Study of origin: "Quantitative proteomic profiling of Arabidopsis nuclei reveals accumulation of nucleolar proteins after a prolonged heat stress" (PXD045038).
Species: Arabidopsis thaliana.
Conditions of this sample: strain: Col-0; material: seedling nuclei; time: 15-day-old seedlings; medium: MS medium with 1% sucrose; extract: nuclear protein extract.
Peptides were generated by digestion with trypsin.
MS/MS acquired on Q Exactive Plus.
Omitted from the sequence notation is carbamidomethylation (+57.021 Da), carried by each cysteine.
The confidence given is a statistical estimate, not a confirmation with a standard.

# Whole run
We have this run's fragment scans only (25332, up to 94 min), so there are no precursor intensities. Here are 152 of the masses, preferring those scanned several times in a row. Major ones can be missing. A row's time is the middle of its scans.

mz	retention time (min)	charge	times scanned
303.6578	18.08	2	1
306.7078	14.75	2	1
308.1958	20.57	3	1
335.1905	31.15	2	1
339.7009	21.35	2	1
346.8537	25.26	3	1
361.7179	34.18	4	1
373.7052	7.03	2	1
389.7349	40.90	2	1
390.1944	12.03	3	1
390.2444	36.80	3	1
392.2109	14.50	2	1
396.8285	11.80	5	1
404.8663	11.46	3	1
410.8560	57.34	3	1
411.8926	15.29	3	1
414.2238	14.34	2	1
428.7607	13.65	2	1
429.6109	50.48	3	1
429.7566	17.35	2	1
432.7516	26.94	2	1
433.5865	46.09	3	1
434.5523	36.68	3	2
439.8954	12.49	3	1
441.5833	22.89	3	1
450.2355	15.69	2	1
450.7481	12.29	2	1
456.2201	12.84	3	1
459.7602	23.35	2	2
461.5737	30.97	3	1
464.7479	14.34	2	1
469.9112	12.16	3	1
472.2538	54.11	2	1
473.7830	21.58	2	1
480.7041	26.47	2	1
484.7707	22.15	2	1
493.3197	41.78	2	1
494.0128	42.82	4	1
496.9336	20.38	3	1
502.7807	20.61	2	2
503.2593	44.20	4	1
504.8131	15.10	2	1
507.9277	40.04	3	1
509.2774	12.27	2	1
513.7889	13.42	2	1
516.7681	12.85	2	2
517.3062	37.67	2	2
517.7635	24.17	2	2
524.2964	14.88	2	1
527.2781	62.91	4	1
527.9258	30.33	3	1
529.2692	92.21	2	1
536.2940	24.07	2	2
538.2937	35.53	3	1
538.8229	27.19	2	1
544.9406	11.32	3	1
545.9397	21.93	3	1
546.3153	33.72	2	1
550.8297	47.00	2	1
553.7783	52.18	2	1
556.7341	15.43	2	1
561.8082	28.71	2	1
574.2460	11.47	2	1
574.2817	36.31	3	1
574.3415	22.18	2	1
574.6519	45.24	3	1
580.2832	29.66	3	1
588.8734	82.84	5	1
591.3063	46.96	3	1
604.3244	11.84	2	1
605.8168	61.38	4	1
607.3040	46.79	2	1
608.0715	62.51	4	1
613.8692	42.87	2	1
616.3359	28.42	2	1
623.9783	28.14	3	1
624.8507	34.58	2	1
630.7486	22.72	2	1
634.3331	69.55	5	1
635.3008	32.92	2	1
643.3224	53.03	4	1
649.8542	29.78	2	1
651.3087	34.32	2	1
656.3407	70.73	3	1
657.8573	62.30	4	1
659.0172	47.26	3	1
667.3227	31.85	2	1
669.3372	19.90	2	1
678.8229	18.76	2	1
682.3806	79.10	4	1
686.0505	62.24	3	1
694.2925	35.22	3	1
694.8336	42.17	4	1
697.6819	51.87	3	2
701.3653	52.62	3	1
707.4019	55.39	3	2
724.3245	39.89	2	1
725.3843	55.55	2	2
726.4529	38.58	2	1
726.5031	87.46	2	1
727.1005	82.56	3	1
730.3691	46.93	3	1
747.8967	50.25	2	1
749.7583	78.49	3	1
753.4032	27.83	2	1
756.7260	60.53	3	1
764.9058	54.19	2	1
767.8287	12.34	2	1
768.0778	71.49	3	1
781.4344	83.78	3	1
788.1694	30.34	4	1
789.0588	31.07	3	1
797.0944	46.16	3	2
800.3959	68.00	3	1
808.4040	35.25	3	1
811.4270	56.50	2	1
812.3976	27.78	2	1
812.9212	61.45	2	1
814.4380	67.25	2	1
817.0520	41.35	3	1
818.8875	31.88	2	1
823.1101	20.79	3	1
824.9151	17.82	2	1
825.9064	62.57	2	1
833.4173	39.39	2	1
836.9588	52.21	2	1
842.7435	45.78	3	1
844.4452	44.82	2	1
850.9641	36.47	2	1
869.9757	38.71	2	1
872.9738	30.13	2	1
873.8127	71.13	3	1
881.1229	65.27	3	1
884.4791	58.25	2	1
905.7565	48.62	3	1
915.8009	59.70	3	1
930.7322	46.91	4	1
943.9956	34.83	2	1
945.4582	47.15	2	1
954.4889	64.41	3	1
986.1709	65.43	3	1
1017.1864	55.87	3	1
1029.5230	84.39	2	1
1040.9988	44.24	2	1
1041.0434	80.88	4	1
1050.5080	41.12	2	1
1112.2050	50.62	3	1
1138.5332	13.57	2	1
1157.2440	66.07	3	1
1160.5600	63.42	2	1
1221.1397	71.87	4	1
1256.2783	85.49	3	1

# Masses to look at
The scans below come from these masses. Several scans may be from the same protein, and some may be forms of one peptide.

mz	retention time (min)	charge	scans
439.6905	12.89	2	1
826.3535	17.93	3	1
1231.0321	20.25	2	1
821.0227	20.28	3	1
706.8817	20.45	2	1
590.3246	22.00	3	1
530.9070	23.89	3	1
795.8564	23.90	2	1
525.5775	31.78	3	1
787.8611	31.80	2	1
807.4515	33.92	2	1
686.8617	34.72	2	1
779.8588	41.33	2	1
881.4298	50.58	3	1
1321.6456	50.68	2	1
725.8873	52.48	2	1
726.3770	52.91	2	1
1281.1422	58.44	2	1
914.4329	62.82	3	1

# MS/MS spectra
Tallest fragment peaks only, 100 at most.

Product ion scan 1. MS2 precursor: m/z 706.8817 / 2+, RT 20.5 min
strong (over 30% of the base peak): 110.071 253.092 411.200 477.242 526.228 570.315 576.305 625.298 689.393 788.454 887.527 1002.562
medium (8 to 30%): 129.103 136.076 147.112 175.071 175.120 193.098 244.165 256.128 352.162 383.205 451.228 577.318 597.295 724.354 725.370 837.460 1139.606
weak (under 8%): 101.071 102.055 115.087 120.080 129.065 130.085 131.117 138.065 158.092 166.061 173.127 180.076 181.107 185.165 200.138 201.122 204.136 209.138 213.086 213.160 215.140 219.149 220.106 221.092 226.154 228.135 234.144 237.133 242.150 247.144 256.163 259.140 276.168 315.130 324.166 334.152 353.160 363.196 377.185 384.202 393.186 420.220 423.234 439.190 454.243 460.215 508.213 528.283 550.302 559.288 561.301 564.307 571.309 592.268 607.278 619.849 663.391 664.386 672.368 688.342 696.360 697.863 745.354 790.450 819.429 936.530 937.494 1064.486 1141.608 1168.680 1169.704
Interpretation: SSVHDVVLVGGSTR
Confidence: 0.99
Assigned peaks:
* 1002.562 = y10+
* 110.071 = imm H
* 788.454 = y8+
* 689.393 = y7+
* 526.228 = b5+
* 887.527 = y9+
* 570.315 = y11++
* 477.242 = y5+
* 411.200 = b4+
* 625.298 = b6+
* 576.305 = y6+
* 253.092 = internal HD
* 383.205 = a4+
* 724.354 = b7+
* 352.162 = internal VHD
* 1139.606 = y11+
* 175.120 = y1+
* 451.228 = internal VHDV
* 837.460 = b8+
* 256.128 = b3-H2O+
* 175.071 = b2+
* 237.133 = internal VH
* 607.278 = b6-H2O+
* 936.530 = b9+
* 420.220 = y4+
* 697.863 = precursor-H2O++
* 619.849 = y12++
* 508.213 = b5-H2O+
* 209.138 = internal VH-CO
* 561.301 = y11-H2O++
* 393.186 = b4-H2O+
* 324.166 = internal SVH
* 460.215 = y5-NH3+
* 819.429 = b8-H2O+
* 213.160 = internal VL
* 363.196 = y3+
* 158.092 = y1-NH3+
* 559.288 = y6-NH3+
* 185.165 = internal VL-CO
* 672.368 = y7-NH3+
* 259.140 = y2-NH3+
* 276.168 = y2+

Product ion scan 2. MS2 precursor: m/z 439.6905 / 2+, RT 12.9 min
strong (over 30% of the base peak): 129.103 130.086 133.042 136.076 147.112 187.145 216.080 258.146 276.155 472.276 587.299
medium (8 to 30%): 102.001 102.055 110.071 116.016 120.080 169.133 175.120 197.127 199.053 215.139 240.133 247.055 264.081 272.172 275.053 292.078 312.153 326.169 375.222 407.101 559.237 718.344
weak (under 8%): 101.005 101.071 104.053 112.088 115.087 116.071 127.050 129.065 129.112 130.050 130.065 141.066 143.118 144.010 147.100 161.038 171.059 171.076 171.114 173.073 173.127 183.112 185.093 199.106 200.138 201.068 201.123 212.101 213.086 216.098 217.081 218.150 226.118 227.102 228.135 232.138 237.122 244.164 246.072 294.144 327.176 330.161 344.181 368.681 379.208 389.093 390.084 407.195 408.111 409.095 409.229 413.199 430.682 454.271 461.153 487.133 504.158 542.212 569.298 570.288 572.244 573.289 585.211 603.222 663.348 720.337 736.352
Interpretation: CMDPVEK
Confidence: 0.99
Assigned peaks:
* 472.276 = y4+
* 129.103 = y1-H2O+
* 133.042 = a1+
* 147.112 = y1+
* 587.299 = y5+
* 276.155 = y2+
* 258.146 = y2-H2O+
* 130.086 = y1-NH3+
* 264.081 = a2+
* 407.101 = b3+
* 718.344 = y6+
* 169.133 = internal PV-CO
* 326.169 = internal PVE
* 197.127 = internal PV
* 292.078 = b2+
* 312.153 = internal DPV
* 102.055 = imm E
* 375.222 = y3+
* 389.093 = b3-H2O+
* 213.086 = internal DP
* 504.158 = b4+
* 569.298 = y5-H2O+
* 185.093 = internal DP-CO
* 104.053 = imm M
* 430.682 = precursor-H2O++
* 603.222 = b5+
* 454.271 = y4-H2O+
* 585.211 = b5-H2O+

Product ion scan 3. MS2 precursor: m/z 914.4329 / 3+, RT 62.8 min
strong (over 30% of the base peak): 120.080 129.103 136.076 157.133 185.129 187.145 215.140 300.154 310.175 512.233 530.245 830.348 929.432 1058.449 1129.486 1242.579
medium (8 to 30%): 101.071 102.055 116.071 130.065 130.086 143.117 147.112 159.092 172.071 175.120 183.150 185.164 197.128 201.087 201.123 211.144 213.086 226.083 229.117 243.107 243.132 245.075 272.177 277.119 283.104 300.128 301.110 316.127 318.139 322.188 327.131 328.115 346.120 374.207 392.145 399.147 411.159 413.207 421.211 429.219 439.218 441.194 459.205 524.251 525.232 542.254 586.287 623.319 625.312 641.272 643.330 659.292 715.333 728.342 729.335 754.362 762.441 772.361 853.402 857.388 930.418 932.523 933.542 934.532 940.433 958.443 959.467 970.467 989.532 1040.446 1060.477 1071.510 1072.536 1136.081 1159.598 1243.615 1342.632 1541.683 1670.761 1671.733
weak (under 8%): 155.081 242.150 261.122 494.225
Interpretation: AIDETIEWIEGNQLAEVDEFEYK
Confidence: 0.99
Assigned peaks:
* 1129.486 = y9+
* 157.133 = a2+
* 1058.449 = y8+
* 830.348 = y6+
* 185.129 = b2+
* 929.432 = y7+
* 310.175 = y2+
* 215.140 = internal TI
* 187.145 = internal TI-CO
* 1242.579 = y10+
* 129.103 = y1-H2O+
* 512.233 = b5-H2O+
* 136.076 = imm Y
* 120.080 = imm F
* 530.245 = b5+
* 300.154 = b3+
* 625.312 = b6-H2O+
* 586.287 = y4+
* 159.092 = imm W
* 147.112 = y1+
* 245.075 = internal DE
* 715.333 = y5+
* 958.443 = b8+
* 346.120 = internal DET
* 754.362 = b7-H2O+
* 328.115 = internal DET-H2O
* 772.361 = b7+
* 101.071 = imm Q
* 243.132 = internal IE
* 243.107 = internal NQ
* 439.218 = y3+
* 201.087 = internal AE
* 201.123 = internal ID-CO
* 130.086 = y1-NH3+
* 421.211 = y3-H2O+
* 229.117 = internal ID
* 643.330 = b6+
* 300.128 = internal GNQ
* 940.433 = b8-H2O+
* 102.055 = imm E
* 1040.446 = y8-H2O+
* 316.127 = internal EW
* 197.128 = internal TI-H2O
* 1670.761 = y14+
* 459.205 = internal IDET
* 277.119 = internal EF
* 1541.683 = y13+
* 392.145 = internal DEF
* 172.071 = internal GN
* 242.150 = internal QL

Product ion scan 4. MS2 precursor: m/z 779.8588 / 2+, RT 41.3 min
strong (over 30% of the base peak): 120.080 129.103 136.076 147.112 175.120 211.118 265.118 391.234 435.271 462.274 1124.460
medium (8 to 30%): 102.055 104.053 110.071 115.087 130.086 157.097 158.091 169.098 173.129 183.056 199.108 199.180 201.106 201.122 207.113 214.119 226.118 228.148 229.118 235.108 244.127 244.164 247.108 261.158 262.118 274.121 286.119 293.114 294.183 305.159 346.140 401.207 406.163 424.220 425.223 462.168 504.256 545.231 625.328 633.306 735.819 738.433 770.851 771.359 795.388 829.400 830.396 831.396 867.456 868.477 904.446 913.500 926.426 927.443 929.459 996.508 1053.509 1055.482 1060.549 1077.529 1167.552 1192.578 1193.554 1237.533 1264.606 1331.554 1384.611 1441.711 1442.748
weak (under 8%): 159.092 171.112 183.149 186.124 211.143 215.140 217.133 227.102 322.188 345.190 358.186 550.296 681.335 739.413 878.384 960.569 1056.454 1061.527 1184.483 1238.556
Interpretation: ARFEEMNMDLFR
Confidence: 0.99
Assigned peaks:
* 435.271 = y3+
* 120.080 = imm F
* 175.120 = y1+
* 1124.460 = b9+
* 211.118 = b2-NH3+
* 1331.554 = y10+
* 926.426 = y7+
* 1055.482 = y8+
* 104.053 = imm M
* 504.256 = b4+
* 305.159 = y2-NH3+
* 228.148 = b2+
* 1384.611 = b11+
* 1237.533 = b10+
* 633.306 = b5+
* 158.091 = y1-NH3+
* 771.359 = precursor-NH3++
* 795.388 = y6+
* 102.055 = imm E
* 770.851 = precursor-H2O++
* 406.163 = internal FEE
* 735.819 = y11-NH3++
* 878.384 = b7+
* 322.188 = y2+
* 550.296 = y4+
* 681.335 = y5+
* 358.186 = b3-NH3+
Further peaks fit a co-eluting peptide: VGSFNGEEIYAPFK, 2+, precursor 779.38. Ions: y1+ 147.112, b2+ 157.097, b3+ 244.127, y2+ 294.183, y3+ 391.234, y4+ 462.274, y8+ 996.508

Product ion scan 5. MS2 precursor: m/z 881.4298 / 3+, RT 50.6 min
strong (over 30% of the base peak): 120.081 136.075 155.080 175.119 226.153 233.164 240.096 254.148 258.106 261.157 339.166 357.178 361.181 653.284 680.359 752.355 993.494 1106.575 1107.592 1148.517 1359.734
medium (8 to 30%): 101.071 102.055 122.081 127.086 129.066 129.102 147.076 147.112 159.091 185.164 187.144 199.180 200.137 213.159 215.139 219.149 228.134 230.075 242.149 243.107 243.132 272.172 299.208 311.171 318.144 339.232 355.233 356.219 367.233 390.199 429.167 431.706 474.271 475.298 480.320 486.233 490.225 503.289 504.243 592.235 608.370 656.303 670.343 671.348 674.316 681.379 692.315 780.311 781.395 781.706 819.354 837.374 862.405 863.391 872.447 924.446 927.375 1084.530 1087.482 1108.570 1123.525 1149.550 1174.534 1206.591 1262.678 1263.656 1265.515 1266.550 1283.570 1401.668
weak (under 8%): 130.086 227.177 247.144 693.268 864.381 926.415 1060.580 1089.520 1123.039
Interpretation: EQVFSTYADNQPGVLIQVYEGER
Confidence: 0.99
Assigned peaks:
* 1359.734 = y12+
* 339.166 = b3-H2O+
* 993.494 = y8+
* 1106.575 = y9+
* 653.284 = y5+
* 258.106 = b2+
* 752.355 = y6+
* 361.181 = y3+
* 240.096 = b2-H2O+
* 254.148 = internal PGV
* 155.080 = internal PG
* 120.081 = imm F
* 175.119 = y1+
* 136.075 = imm Y
* 357.178 = b3+
* 680.359 = y12++
* 367.233 = internal PGVL
* 486.233 = b4-H2O+
* 490.225 = y4+
* 1262.678 = y11+
* 127.086 = internal PG-CO
* 863.391 = y7-NH3+
* 1283.570 = b11+
* 242.149 = internal IQ
* 101.071 = imm Q
* 219.149 = internal VF-CO
* 228.134 = internal QV
* 504.243 = b4+
* 837.374 = b7-H2O+
* 200.137 = internal QV-CO
* 243.107 = internal NQ
* 671.348 = y12-H2O++
* 230.075 = internal DN
* 185.164 = internal VL-CO
* 318.144 = y5-H2O++
* 213.159 = internal VL
* 429.167 = internal ADNQ
* 102.055 = a1+
* 431.706 = y7-H2O++
* 674.316 = b6-H2O+
* 608.370 = internal PGVLIQ
* 355.233 = internal LIQ
* 862.405 = y7-H2O+
* 1265.515 = b11-H2O+
* 1266.550 = b11-NH3+
* 692.315 = b6+
* 926.415 = b8+
* 247.144 = internal VF

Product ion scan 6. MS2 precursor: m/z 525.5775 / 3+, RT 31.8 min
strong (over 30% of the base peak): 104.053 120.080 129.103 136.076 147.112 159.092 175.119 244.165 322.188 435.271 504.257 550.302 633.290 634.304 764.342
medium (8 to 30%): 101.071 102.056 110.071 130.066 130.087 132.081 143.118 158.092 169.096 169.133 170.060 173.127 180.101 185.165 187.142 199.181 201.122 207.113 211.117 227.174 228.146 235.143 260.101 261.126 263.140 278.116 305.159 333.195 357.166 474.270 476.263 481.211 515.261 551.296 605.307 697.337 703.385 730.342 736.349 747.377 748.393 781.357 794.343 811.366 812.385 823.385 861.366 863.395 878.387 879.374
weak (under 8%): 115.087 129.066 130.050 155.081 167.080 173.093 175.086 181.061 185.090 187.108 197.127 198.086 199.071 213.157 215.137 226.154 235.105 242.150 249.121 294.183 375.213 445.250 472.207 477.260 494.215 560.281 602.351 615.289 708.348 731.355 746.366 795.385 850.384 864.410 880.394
Relative to scan 4, the neutral mass is about 16.01 Da heavier. The peaks in common include scan 4's b2+, b4+, b5+, b7+, y1+, y2+, y3+ and y4+. Moved by the same mass: scan 4's y5+ to 697.337.
Interpretation: ARFEEMNM(ox)DLFR
Confidence: 0.99
Assigned peaks:
* 633.290 = b5+
* 322.188 = y2+
* 550.302 = y4+
* 435.271 = y3+
* 175.119 = y1+
* 120.080 = imm F
* 104.053 = imm M
* 504.257 = b4+
* 764.342 = b6+
* 102.056 = imm E
* 878.387 = b7+
* 605.307 = a5+
* 697.337 = y5+
* 747.377 = y6-CH4SO+
* 211.117 = b2-NH3+
* 228.146 = b2+
* 811.366 = y6+
* 861.366 = b7-NH3+
* 736.349 = a6+
* 305.159 = y2-NH3+
* 158.092 = y1-NH3+
* 476.263 = a4+
* 794.343 = y6-NH3+
* 615.289 = b5-H2O+
* 375.213 = b3+
* 850.384 = a7+

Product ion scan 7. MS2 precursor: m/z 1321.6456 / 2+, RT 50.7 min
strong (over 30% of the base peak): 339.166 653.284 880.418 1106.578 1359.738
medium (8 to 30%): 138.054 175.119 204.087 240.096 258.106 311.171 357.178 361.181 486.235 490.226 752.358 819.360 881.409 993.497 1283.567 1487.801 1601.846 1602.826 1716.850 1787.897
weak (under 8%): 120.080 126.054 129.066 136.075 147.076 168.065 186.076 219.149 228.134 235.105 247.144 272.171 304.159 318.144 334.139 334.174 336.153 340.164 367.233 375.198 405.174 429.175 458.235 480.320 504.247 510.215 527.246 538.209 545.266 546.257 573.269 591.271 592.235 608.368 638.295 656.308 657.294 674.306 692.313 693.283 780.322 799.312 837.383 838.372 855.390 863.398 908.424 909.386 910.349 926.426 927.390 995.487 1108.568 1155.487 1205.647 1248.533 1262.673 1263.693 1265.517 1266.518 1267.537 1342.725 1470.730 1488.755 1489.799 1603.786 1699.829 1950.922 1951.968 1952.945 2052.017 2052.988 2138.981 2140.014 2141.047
Same neutral mass as scan 5, at another charge and at about the same time. Shared peaks include scan 5's y3+, y4+, y5+, y6+, y8+, y9+, y11+ and y12+.
Interpretation: EQVFSTYADNQPGVLIQVYEGER
Confidence: 0.99
Assigned peaks:
* 1359.738 = y12+
* 653.284 = y5+
* 880.418 = y7+
* 1106.578 = y9+
* 339.166 = b3-H2O+
* 361.181 = y3+
* 258.106 = b2+
* 357.178 = b3+
* 993.497 = y8+
* 752.358 = y6+
* 486.235 = b4-H2O+
* 175.119 = y1+
* 240.096 = b2-H2O+
* 490.226 = y4+
* 1787.897 = y16+
* 1716.850 = y15+
* 1601.846 = y14+
* 1283.567 = b11+
* 1487.801 = y13+
* 1266.518 = b11-NH3+
* 504.247 = b4+
* 1950.922 = y17+
* 1262.673 = y11+
* 863.398 = y7-NH3+
* 591.271 = b5+
* 120.080 = imm F
* 692.313 = b6+
* 837.383 = b7-H2O+
* 674.306 = b6-H2O+
* 340.164 = internal NQP
* 573.269 = b5-H2O+
* 304.159 = y2+
* 136.075 = imm Y
* 855.390 = b7+
* 1205.647 = y10+
* 318.144 = internal FST-H2O
* 926.426 = b8+
* 908.424 = b8-H2O+
* 1470.730 = y13-NH3+
* 1155.487 = b10+
* 1699.829 = y15-NH3+
* 247.144 = internal VF
* 228.134 = internal QV
* 219.149 = internal VF-CO
* 429.175 = internal ADNQ
* 336.153 = internal FST
* 1342.725 = y12-NH3+
* 838.372 = b7-NH3+
* 334.174 = internal VFS
* 480.320 = internal PGVLI
* 367.233 = internal PGVL
* 909.386 = b8-NH3+
* 2052.017 = y18+

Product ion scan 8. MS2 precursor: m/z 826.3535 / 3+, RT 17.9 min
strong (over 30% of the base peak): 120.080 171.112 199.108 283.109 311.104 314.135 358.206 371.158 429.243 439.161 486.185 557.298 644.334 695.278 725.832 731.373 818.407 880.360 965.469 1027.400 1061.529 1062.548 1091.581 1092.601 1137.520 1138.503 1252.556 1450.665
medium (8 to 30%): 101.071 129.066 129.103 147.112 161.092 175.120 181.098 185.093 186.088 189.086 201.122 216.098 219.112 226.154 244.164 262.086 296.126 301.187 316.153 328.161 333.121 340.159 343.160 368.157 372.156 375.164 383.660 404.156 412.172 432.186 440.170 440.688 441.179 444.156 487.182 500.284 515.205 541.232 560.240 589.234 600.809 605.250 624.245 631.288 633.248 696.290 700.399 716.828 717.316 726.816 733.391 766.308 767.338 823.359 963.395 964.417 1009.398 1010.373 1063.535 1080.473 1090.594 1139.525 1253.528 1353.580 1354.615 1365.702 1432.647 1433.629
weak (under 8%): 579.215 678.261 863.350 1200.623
Interpretation: M(ox)YQGGAAAGGM(ox)PTDGDFSSSGAAGGPK
Confidence: 0.99
Assigned peaks:
* 818.407 = y10+
* 731.373 = y9+
* 725.832 = y16++
* 486.185 = internal PTDGD
* 1137.520 = y13+
* 965.469 = y11+
* 371.158 = internal PTDG
* 1450.665 = y16+
* 644.334 = y8+
* 283.109 = a2+
* 314.135 = internal PTD
* 1252.556 = y14+
* 439.161 = b3+
* 1027.400 = b11+
* 358.206 = y4+
* 557.298 = y7+
* 120.080 = imm F
* 880.360 = b10+
* 429.243 = y5+
* 171.112 = internal PT-CO
* 695.278 = b7+
* 311.104 = b2+
* 199.108 = internal PT
* 129.103 = y1-H2O+
* 333.121 = internal AGGM(ox)
* 766.308 = b8+
* 244.164 = y2+
* 262.086 = internal GGM(ox)
* 1432.647 = y16-H2O+
* 301.187 = y3+
* 624.245 = b6+
* 296.126 = internal PTD-H2O
* 717.316 = y16-NH3++
* 216.098 = internal SGA
* 1433.629 = y16-NH3+
* 1353.580 = y15+
* 633.248 = internal PTDGDF
* 147.112 = y1+
* 1009.398 = b11-H2O+
* 186.088 = internal QG
* 500.284 = y6+
* 375.164 = b3-CH4SO+
* 716.828 = y16-H2O++
* 963.395 = b11-CH4SO+
* 181.098 = internal PT-H2O
* 226.154 = y2-H2O+
* 1010.373 = b11-NH3+
* 432.186 = b4-CH4SO+
* 101.071 = imm Q
* 129.066 = internal GA
* 863.350 = b10-NH3+
* 678.261 = b7-NH3+

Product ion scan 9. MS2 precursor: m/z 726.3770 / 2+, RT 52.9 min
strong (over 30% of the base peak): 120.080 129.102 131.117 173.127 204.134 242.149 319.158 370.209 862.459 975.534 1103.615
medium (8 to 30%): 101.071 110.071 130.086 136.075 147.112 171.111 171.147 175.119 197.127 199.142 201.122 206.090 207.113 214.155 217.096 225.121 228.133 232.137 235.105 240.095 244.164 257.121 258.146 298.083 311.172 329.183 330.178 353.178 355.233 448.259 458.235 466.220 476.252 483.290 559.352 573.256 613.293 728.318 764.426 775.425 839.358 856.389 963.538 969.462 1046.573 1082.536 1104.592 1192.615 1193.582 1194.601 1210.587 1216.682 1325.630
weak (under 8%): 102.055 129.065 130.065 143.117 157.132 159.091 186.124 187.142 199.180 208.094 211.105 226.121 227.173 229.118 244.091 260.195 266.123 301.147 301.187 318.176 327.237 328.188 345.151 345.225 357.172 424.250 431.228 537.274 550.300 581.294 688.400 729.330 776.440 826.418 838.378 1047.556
Interpretation: IQQLLQDFFN(deam)GK
Confidence: 0.98
Assigned peaks:
* 242.149 = b2+
* 120.080 = imm F
* 319.158 = y3+
* 204.134 = y2+
* 370.209 = b3+
* 129.102 = y1-H2O+
* 225.121 = b2-NH3+
* 969.462 = y8+
* 353.178 = b3-NH3+
* 728.318 = y6+
* 147.112 = y1+
* 1082.536 = y9+
* 1193.582 = y10-NH3+
* 613.293 = y5+
* 466.220 = y4+
* 101.071 = imm Q
* 856.389 = y7+
* 214.155 = a2+
* 483.290 = b4+
* 1210.587 = y10+
* 839.358 = y7-NH3+
* 355.233 = internal QLL
* 1192.615 = y10-H2O+
* 130.086 = y1-NH3+
* 838.378 = y7-H2O+
* 357.172 = internal LQD
* 186.124 = y2-H2O+
* 301.147 = y3-H2O+

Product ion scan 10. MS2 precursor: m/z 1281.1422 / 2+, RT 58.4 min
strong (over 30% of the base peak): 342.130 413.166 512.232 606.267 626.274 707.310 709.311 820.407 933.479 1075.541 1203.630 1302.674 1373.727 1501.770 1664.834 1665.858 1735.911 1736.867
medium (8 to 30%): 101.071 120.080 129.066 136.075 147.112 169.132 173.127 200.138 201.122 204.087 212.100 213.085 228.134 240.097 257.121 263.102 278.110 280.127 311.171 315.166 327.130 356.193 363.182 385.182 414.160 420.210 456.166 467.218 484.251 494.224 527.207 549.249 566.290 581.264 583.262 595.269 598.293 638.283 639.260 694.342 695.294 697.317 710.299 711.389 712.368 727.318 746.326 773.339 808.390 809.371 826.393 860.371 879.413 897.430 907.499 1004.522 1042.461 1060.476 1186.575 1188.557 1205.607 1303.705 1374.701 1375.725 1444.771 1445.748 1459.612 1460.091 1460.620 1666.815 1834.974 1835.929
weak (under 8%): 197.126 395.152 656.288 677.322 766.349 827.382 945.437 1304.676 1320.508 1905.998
Interpretation: SINPDEAVAYGAAVQAAILTGEGSEK
Confidence: 0.99
Assigned peaks:
* 1501.770 = y16+
* 820.407 = y8+
* 1735.911 = y18+
* 413.166 = internal PDEA
* 606.267 = y6+
* 707.310 = y7+
* 1664.834 = y17+
* 512.232 = internal PDEAV
* 1203.630 = y12+
* 342.130 = internal PDE
* 709.311 = b7-H2O+
* 1373.727 = y14+
* 933.479 = y9+
* 1075.541 = y22++
* 1302.674 = y13+
* 420.210 = y4+
* 1004.522 = y10+
* 826.393 = b8+
* 727.318 = b7+
* 710.299 = b7-NH3+
* 1444.771 = y15+
* 808.390 = b8-H2O+
* 879.413 = b9-H2O+
* 315.166 = b3+
* 1834.974 = y19+
* 173.127 = a2+
* 101.071 = imm Q
* 136.075 = imm Y
* 809.371 = b8-NH3+
* 638.283 = b6-H2O+
* 213.085 = internal PD
* 201.122 = b2+
* 549.249 = y5+
* 639.260 = b6-NH3+
* 1060.476 = b10+
* 228.134 = internal IN
* 1186.575 = y12-NH3+
* 897.430 = b9+
* 327.130 = internal NPD
* 363.182 = y3+
* 1188.557 = b12+
* 147.112 = y1+
* 129.066 = internal GA
* 200.138 = internal IN-CO
* 656.288 = b6+
* 1905.998 = y20+

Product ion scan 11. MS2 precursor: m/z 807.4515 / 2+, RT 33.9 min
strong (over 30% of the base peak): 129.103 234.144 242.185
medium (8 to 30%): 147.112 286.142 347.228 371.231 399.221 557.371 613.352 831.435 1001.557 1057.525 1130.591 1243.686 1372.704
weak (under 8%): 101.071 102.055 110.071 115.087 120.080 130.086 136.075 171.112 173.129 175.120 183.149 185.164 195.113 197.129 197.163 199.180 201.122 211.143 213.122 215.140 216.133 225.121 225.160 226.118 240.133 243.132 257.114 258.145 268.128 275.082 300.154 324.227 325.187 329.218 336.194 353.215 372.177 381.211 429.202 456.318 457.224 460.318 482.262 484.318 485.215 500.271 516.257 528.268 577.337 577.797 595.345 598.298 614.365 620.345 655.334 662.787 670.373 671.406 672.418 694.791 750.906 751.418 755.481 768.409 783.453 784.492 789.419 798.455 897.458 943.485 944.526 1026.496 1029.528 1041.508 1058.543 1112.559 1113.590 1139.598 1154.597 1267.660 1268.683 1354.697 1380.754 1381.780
Interpretation: LKELEGICNPIISK
Confidence: 0.99
Assigned peaks:
* 129.103 = y1-H2O+
* 234.144 = y2+
* 242.185 = b2+
* 1001.557 = y9+
* 371.231 = b3+
* 1130.591 = y10+
* 1372.704 = y12+
* 557.371 = y5+
* 831.435 = y7+
* 347.228 = y3+
* 1243.686 = y11+
* 147.112 = y1+
* 1057.525 = b9+
* 613.352 = b5+
* 750.906 = y13++
* 353.215 = b3-H2O+
* 671.406 = y6+
* 484.318 = b4+
* 783.453 = b7+
* 1267.660 = b11+
* 130.086 = y1-NH3+
* 216.133 = y2-H2O+
* 944.526 = y8+
* 500.271 = internal KELE
* 1380.754 = b12+
* 215.140 = internal EL-CO
* 240.133 = internal KE-H2O
* 670.373 = b6+
* 183.149 = internal PI-CO
* 1354.697 = y12-H2O+
* 485.215 = internal ICNP
* 275.082 = internal CN
* 243.132 = internal EL
* 225.160 = b2-NH3+
* 102.055 = imm E
* 211.143 = internal PI
* 201.122 = internal IS
* 372.177 = internal ELE
* 577.797 = b10++
* 258.145 = internal KE
* 171.112 = internal GI
* 456.318 = a4+
* 173.129 = internal IS-CO
* 1112.559 = y10-H2O+
* 798.455 = precursor-H2O++
* 225.121 = internal EL-H2O
* 943.485 = b8+
* 595.345 = b5-H2O+
* 324.227 = internal PII
* 460.318 = y4+
* 1154.597 = b10+
* 300.154 = internal LEG
* 329.218 = y3-H2O+
* 325.187 = internal NPI

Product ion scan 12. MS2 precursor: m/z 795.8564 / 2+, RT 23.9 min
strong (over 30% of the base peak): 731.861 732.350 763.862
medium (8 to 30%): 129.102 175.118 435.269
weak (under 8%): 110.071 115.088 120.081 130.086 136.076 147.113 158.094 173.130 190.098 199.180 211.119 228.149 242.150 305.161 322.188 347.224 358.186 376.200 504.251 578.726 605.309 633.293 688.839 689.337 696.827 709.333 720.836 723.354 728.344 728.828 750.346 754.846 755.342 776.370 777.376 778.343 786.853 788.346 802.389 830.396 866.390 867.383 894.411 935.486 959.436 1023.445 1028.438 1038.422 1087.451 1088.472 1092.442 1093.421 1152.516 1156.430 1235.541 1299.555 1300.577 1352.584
Against scan 6, the neutral mass is about 15.99 Da heavier. The peaks in common include that scan's b2+, b4+, b5+, y1+, y2+ and y3+.
Interpretation: ARFEEM(ox)NM(ox)DLFR
Confidence: 0.99
Assigned peaks:
* 435.269 = y3+
* 175.118 = y1+
* 1092.442 = b9-CH4SO+
* 211.119 = b2-NH3+
* 120.081 = imm F
* 633.293 = b5+
* 305.161 = y2-NH3+
* 504.251 = b4+
* 786.853 = precursor-H2O++
* 1156.430 = b9+
* 228.149 = b2+
* 894.411 = y7-CH4SO+
* 158.094 = y1-NH3+
* 1299.555 = y10-CH4SO+
* 1023.445 = y8-CH4SO+
* 322.188 = y2+
* 358.186 = b3-NH3+
* 1087.451 = y8+
* 1352.584 = b11-CH4SO+
* 347.224 = a3+
* 578.726 = b9++

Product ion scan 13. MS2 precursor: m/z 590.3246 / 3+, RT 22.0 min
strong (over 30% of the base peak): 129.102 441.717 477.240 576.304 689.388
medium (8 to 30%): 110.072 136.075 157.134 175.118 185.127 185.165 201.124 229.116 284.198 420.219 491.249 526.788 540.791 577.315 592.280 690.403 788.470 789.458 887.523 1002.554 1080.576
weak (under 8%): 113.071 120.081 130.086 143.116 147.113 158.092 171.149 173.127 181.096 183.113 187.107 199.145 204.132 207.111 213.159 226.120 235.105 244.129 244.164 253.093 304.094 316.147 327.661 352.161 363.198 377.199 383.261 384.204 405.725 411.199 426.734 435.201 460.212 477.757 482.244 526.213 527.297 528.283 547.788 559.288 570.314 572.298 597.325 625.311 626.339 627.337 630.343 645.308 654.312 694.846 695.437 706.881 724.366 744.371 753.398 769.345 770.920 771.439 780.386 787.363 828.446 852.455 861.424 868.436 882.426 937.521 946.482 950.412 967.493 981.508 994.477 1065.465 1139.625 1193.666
Relative to scan 1, this peptide measures about 356.20 Da heavier. Shared peaks include scan 1's y5+, y6+, y7+, y8+, y9+, y10+, y11+ and y11++. Shifted by that mass: that scan's b5+ to 882.426 (b8+ here), b6+ to 981.508 (b9+ here), b7+ to 1080.576 (b10+ here), b8+ to 1193.666 (b11+ here).
Interpretation: LDKSSVHDVVLVGGSTR
Confidence: 0.99
Assigned peaks:
* 477.240 = y5+
* 576.304 = y6+
* 689.388 = y7+
* 441.717 = b8++
* 788.470 = y8+
* 491.249 = b9++
* 110.072 = imm H
* 229.116 = b2+
* 201.124 = a2+
* 175.118 = y1+
* 540.791 = b10++
* 185.165 = internal VL-CO
* 420.219 = y4+
* 1002.554 = y10+
* 887.523 = y9+
* 1080.576 = b10+
* 981.508 = b9+
* 244.129 = internal DK
* 171.149 = internal VV-CO
* 882.426 = b8+
* 213.159 = internal VL
* 253.093 = internal HD
* 199.145 = internal VV
* 770.920 = y15++
* 771.439 = y8-NH3+
* 187.107 = internal SV
* 706.881 = y14++
* 597.325 = b11++
* 828.446 = y16++
* 630.343 = b6+
* 1139.625 = y11+
* 384.204 = b7++
* 363.198 = y3+
* 460.212 = y5-NH3+
* 1193.666 = b11+
* 352.161 = internal VHD
* 570.314 = y11++
* 482.244 = b9-H2O++
* 559.288 = y6-NH3+
* 411.199 = internal SSVH
* 158.092 = y1-NH3+

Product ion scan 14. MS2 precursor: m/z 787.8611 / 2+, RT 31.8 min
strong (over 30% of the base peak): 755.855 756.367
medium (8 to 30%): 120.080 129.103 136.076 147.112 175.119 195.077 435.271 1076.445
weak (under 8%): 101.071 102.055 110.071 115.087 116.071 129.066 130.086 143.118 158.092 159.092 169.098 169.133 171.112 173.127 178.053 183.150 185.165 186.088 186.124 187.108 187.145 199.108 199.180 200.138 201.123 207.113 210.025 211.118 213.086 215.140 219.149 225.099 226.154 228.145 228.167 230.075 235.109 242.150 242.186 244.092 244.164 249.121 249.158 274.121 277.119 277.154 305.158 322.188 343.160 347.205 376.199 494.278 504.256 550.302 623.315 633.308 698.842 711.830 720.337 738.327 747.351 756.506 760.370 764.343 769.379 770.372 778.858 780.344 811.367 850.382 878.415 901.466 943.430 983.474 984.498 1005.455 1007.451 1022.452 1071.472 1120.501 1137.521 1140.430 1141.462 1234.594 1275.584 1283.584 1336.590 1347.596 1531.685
Same neutral mass as scan 6, in a different charge state and at about the same time. The peaks in common include that scan's b2+, b4+, b6+, y1+, y2+, y3+, y4+ and y6+.
Interpretation: ARFEEMNM(ox)DLFR
Confidence: 0.70
Competing matches: ARFEEM(ox)NMDLFR (0.25)
Same sequence; the site is what is uncertain.
Assigned peaks under the best match:
* 755.855 = precursor-CH4SO++
* 120.080 = imm F
* 175.119 = y1+
* 435.271 = y3+
* 1076.445 = b9-CH4SO+
* 211.118 = b2-NH3+
* 1140.430 = b9+
* 305.158 = y2-NH3+
* 228.145 = b2+
* 158.092 = y1-NH3+
* 633.308 = b5+
* 878.415 = y7-CH4SO+
* 504.256 = b4+
* 778.858 = precursor-H2O++
* 322.188 = y2+
* 102.055 = imm E
* 811.367 = y6+
* 1347.596 = y10+
* 1071.472 = y8+
* 550.302 = y4+
* 764.343 = b6+

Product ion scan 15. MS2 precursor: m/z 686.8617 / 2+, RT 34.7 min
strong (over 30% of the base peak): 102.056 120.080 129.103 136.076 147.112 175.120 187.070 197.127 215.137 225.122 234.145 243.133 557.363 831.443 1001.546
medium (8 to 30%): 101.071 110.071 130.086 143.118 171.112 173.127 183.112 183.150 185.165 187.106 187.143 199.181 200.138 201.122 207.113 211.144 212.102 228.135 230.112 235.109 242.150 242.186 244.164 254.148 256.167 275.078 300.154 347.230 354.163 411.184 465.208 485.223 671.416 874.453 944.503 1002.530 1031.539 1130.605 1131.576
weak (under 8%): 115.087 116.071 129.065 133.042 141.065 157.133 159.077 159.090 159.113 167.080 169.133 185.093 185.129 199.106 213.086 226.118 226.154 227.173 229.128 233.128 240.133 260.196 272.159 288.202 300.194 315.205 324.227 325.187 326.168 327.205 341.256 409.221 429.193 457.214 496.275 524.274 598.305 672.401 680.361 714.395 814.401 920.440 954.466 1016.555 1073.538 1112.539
Against scan 11, this peptide measures about 241.18 Da lighter. Shared peaks include that scan's y1+, y2+, y3+, y5+, y6+, y7+, y9+ and y10+. Moved by the same mass: scan 11's b4+ to 243.133 (b2+ here), b6+ to 429.193 (b4+ here).
Interpretation: ELEGICNPIISK
Confidence: 0.99
Assigned peaks:
* 129.103 = y1-H2O+
* 215.137 = a2+
* 831.443 = y7+
* 234.145 = y2+
* 1001.546 = y9+
* 557.363 = y5+
* 147.112 = y1+
* 243.133 = b2+
* 102.056 = a1+
* 225.122 = b2-H2O+
* 347.230 = y3+
* 411.184 = b4-H2O+
* 1130.605 = y10+
* 130.086 = y1-NH3+
* 671.416 = y6+
* 354.163 = b3-H2O+
* 300.154 = internal LEG
* 524.274 = b5-H2O+
* 133.042 = imm C(cam)
* 325.187 = internal NPI
* 429.193 = b4+
* 324.227 = internal PII
* 327.205 = y6-H2O++
* 814.401 = y7-NH3+

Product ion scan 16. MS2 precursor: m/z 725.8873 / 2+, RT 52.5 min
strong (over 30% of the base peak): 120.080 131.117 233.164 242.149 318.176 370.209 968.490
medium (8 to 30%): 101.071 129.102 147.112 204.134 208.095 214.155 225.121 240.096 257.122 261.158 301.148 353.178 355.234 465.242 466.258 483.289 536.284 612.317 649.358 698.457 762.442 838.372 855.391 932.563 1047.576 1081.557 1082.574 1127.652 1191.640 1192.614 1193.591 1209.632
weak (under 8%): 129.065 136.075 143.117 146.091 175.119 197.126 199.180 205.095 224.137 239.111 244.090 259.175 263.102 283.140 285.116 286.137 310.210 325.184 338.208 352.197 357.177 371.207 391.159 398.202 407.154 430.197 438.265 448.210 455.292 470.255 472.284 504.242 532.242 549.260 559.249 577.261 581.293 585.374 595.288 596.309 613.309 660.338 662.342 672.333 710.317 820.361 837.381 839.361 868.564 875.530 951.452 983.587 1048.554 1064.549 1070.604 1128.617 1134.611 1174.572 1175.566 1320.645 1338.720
Compared with scan 9, the neutral mass is about 0.98 Da lighter. Shared peaks include that scan's b2+, b3+, b4+, y1+ and y2+. Moved by the same mass: that scan's y3+ to 318.176, y4+ to 465.242, y5+ to 612.317, y7+ to 855.391, y8+ to 968.490.
Interpretation: IQQLLQDFFNGK
Confidence: 0.99
Assigned peaks:
* 242.149 = b2+
* 370.209 = b3+
* 120.080 = imm F
* 968.490 = y8+
* 318.176 = y3+
* 225.121 = b2-NH3+
* 1192.614 = y10-NH3+
* 855.391 = y7+
* 353.178 = b3-NH3+
* 612.317 = y5+
* 1209.632 = y10+
* 1081.557 = y9+
* 838.372 = y7-NH3+
* 465.242 = y4+
* 101.071 = imm Q
* 204.134 = y2+
* 483.289 = b4+
* 214.155 = a2+
* 257.122 = internal QQ
* 466.258 = b4-NH3+
* 129.102 = y1-H2O+
* 355.234 = internal QLL
* 301.148 = y3-NH3+
* 147.112 = y1+
* 837.381 = y7-H2O+
* 357.177 = internal LQD
* 448.210 = y4-NH3+
* 244.090 = internal QD
* 951.452 = y8-NH3+
* 660.338 = y11-H2O++
* 504.242 = internal LQDF
* 596.309 = y10-H2O++
* 391.159 = internal QDF
* 1320.645 = y11-NH3+
* 352.197 = b3-H2O+
* 710.317 = y6-NH3+
* 263.102 = internal DF
* 1064.549 = y9-NH3+
* 224.137 = b2-H2O+
* 595.288 = y5-NH3+
Further peaks fit a co-eluting peptide: IFGSDGLIITM(ox)LR, 2+, precursor 726.40. Ions: y1+ 175.119, b2+ 261.158, y4+ 536.284, b6+ 577.261, y7+ 875.530, y8+ 932.563, y10+ 1134.611, y11+ 1191.640

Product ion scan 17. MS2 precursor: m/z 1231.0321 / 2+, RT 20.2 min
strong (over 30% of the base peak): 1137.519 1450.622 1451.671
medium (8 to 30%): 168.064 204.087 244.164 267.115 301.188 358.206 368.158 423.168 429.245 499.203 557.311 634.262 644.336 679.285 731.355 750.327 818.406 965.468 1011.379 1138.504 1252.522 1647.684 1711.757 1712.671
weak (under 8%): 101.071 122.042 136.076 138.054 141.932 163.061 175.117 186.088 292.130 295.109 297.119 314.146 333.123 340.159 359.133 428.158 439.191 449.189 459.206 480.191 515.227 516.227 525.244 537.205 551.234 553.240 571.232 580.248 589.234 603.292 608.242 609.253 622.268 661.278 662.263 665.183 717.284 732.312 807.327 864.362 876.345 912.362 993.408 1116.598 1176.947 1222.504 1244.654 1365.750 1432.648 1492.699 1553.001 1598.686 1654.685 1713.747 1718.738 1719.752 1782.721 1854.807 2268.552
Against scan 8, this peptide measures about 15.99 Da lighter. Shared peaks include scan 8's y3+, y4+, y5+, y7+, y8+, y10+, y11+ and y13+. Shifted by that mass: that scan's b2+ to 295.109, b3+ to 423.168, b6+ to 608.242, b7+ to 679.285, b8+ to 750.327.
Interpretation: MYQGGAAAGGM(ox)PTDGDFSSSGAAGGPK
Confidence: 0.99
Assigned peaks:
* 1450.622 = y16+
* 1137.519 = y13+
* 965.468 = y11+
* 1711.757 = y19+
* 429.245 = y5+
* 358.206 = y4+
* 267.115 = a2+
* 679.285 = b7+
* 1712.671 = b18-H2O+
* 818.406 = y10+
* 244.164 = y2+
* 644.336 = y8+
* 731.355 = y9+
* 557.311 = y7+
* 423.168 = b3+
* 301.188 = y3+
* 750.327 = b8+
* 1252.522 = y14+
* 295.109 = b2+
* 480.191 = b4+
* 101.071 = imm Q
* 661.278 = b7-H2O+
* 186.088 = internal QG
* 136.076 = imm Y
* 314.146 = internal QGGA
* 864.362 = b10+
* 1654.685 = y18+
* 292.130 = internal YQ
* 1432.648 = y16-H2O+
* 608.242 = b6+
* 1222.504 = precursor-NH3++
* 993.408 = b11-H2O+
* 537.205 = b5+
* 333.123 = internal AGGM(ox)
* 732.312 = b8-H2O+
* 662.263 = b7-NH3+

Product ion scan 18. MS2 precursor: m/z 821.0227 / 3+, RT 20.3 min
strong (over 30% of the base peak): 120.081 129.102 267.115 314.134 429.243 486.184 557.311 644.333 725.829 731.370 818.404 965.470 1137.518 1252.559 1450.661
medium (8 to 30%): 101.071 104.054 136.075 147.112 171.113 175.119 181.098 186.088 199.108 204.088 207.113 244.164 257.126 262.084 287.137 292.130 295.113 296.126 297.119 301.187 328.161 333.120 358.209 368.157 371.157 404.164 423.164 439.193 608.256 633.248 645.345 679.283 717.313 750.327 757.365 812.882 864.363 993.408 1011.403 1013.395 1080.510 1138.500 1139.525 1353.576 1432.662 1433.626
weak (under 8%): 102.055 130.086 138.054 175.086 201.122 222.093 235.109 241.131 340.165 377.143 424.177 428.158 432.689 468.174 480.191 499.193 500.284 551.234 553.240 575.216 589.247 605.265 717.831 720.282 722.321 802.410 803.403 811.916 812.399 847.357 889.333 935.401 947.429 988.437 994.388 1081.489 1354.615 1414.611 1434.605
Same neutral mass as scan 17, at another charge and at about the same time. Recurring here: scan 17's y4+, y5+, y7+, y8+, y9+, y10+, y11+ and y13+.
Interpretation: MYQGGAAAGGM(ox)PTDGDFSSSGAAGGPK
Confidence: 0.99
Assigned peaks:
* 818.404 = y10+
* 731.370 = y9+
* 965.470 = y11+
* 267.115 = a2+
* 486.184 = internal PTDGD
* 725.829 = y16++
* 1137.518 = y13+
* 120.081 = imm F
* 1252.559 = y14+
* 644.333 = y8+
* 557.311 = y7+
* 1450.661 = y16+
* 129.102 = y1-H2O+
* 429.243 = y5+
* 314.134 = internal PTD
* 358.209 = y4+
* 171.113 = internal PT-CO
* 101.071 = imm Q
* 199.108 = internal PT
* 1011.403 = b11+
* 136.075 = imm Y
* 717.313 = y16-NH3++
* 333.120 = internal AGGM(ox)
* 864.363 = b10+
* 244.164 = y2+
* 1432.662 = y16-H2O+
* 295.113 = b2+
* 1080.510 = y12+
* 292.130 = internal YQ
* 423.164 = b3+
* 679.283 = b7+
* 186.088 = internal QG
* 301.187 = y3+
* 262.084 = internal GGM(ox)
* 296.126 = internal PTD-H2O
* 147.112 = y1+
* 750.327 = b8+
* 181.098 = internal PT-H2O
* 1353.576 = y15+
* 104.054 = imm M
* 633.248 = internal PTDGDF
* 1433.626 = y16-NH3+
* 608.256 = b6+
* 993.408 = b11-H2O+
* 257.126 = internal GGAA
* 287.137 = internal SGAA
* 371.157 = internal PTDG
* 207.113 = internal FS-CO
* 994.388 = b11-NH3+
* 500.284 = y6+
* 847.357 = y19-H2O++
* 130.086 = y1-NH3+
* 235.109 = internal FS
* 480.191 = b4+

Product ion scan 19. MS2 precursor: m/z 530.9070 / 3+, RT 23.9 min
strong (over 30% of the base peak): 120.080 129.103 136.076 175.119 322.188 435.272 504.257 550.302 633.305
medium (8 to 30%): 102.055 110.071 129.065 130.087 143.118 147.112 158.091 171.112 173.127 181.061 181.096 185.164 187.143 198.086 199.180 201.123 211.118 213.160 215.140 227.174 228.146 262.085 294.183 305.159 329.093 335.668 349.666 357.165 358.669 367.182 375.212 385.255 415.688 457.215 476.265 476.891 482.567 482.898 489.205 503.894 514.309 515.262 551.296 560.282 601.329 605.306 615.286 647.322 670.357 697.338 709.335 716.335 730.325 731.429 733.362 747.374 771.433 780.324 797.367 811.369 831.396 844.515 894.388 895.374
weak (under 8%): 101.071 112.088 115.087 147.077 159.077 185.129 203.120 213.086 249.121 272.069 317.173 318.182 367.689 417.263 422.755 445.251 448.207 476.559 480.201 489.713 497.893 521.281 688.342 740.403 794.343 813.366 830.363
Same neutral mass as scan 12, in a different charge state and at about the same time. The peaks in common include that scan's b2+, b4+, b5+, y1+, y2+ and y3+.
Interpretation: ARFEEM(ox)NM(ox)DLFR
Confidence: 0.99
Assigned peaks:
* 550.302 = y4+
* 175.119 = y1+
* 322.188 = y2+
* 633.305 = b5+
* 435.272 = y3+
* 120.080 = imm F
* 504.257 = b4+
* 211.118 = b2-NH3+
* 780.324 = b6+
* 102.055 = imm E
* 697.338 = y5+
* 894.388 = b7+
* 228.146 = b2+
* 811.369 = y6+
* 605.306 = a5+
* 158.091 = y1-NH3+
* 305.159 = y2-NH3+
* 476.265 = a4+
* 716.335 = b6-CH4SO+
* 375.212 = b3+
* 615.286 = b5-H2O+
* 262.085 = internal M(ox)N
* 417.263 = y3-H2O+
* 112.088 = imm R-NH3
* 794.343 = y6-NH3+

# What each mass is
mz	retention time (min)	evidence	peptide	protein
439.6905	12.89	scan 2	CMDPVEK	HSP70-5
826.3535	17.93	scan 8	M(ox)YQGGAAAGGM(ox)PTDGDFSSSGAAGGPK	HSP70-5
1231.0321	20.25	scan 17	MYQGGAAAGGM(ox)PTDGDFSSSGAAGGPK	HSP70-5
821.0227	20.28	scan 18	MYQGGAAAGGM(ox)PTDGDFSSSGAAGGPK	HSP70-5
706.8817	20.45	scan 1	SSVHDVVLVGGSTR	HSP70-5 (or a close relative)
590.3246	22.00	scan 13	LDKSSVHDVVLVGGSTR	HSP70-5
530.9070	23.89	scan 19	ARFEEM(ox)NM(ox)DLFR	HSP70-5 (or a close relative)
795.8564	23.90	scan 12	ARFEEM(ox)NM(ox)DLFR	HSP70-5 (or a close relative)
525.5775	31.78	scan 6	ARFEEMNM(ox)DLFR	HSP70-5 (or a close relative)
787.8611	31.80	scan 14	ARFEEMNM(ox)DLFR (site uncertain)	HSP70-5 (or a close relative)
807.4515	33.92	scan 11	LKELEGICNPIISK	HSP70-5
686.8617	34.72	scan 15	ELEGICNPIISK	HSP70-5
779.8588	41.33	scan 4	ARFEEMNMDLFR	HSP70-5 (or a close relative)
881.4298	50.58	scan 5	EQVFSTYADNQPGVLIQVYEGER	HSP70-5
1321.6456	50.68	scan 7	EQVFSTYADNQPGVLIQVYEGER	HSP70-5
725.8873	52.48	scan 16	IQQLLQDFFNGK	HSP70-5
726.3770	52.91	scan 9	IQQLLQDFFN(deam)GK	HSP70-5
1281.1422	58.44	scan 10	SINPDEAVAYGAAVQAAILTGEGSEK	HSP70-5
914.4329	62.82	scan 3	AIDETIEWIEGNQLAEVDEFEYK	HSP70-5

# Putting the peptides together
- Scans 1, 2, 3, 4, 5, 6, 7, 8, 9, 10, 11, 12, 13, 14, 15, 16, 17, 18 and 19: 11 peptides of Heat shock 70 kDa protein 5 (HSP70-5, Q9S9N1). These scans cover residues 305-316, 318-324, 331-347, 351-362, 367-392, 430-452 and 578-641 of its 646 residues. 2 of the peptides could also come from a close relative.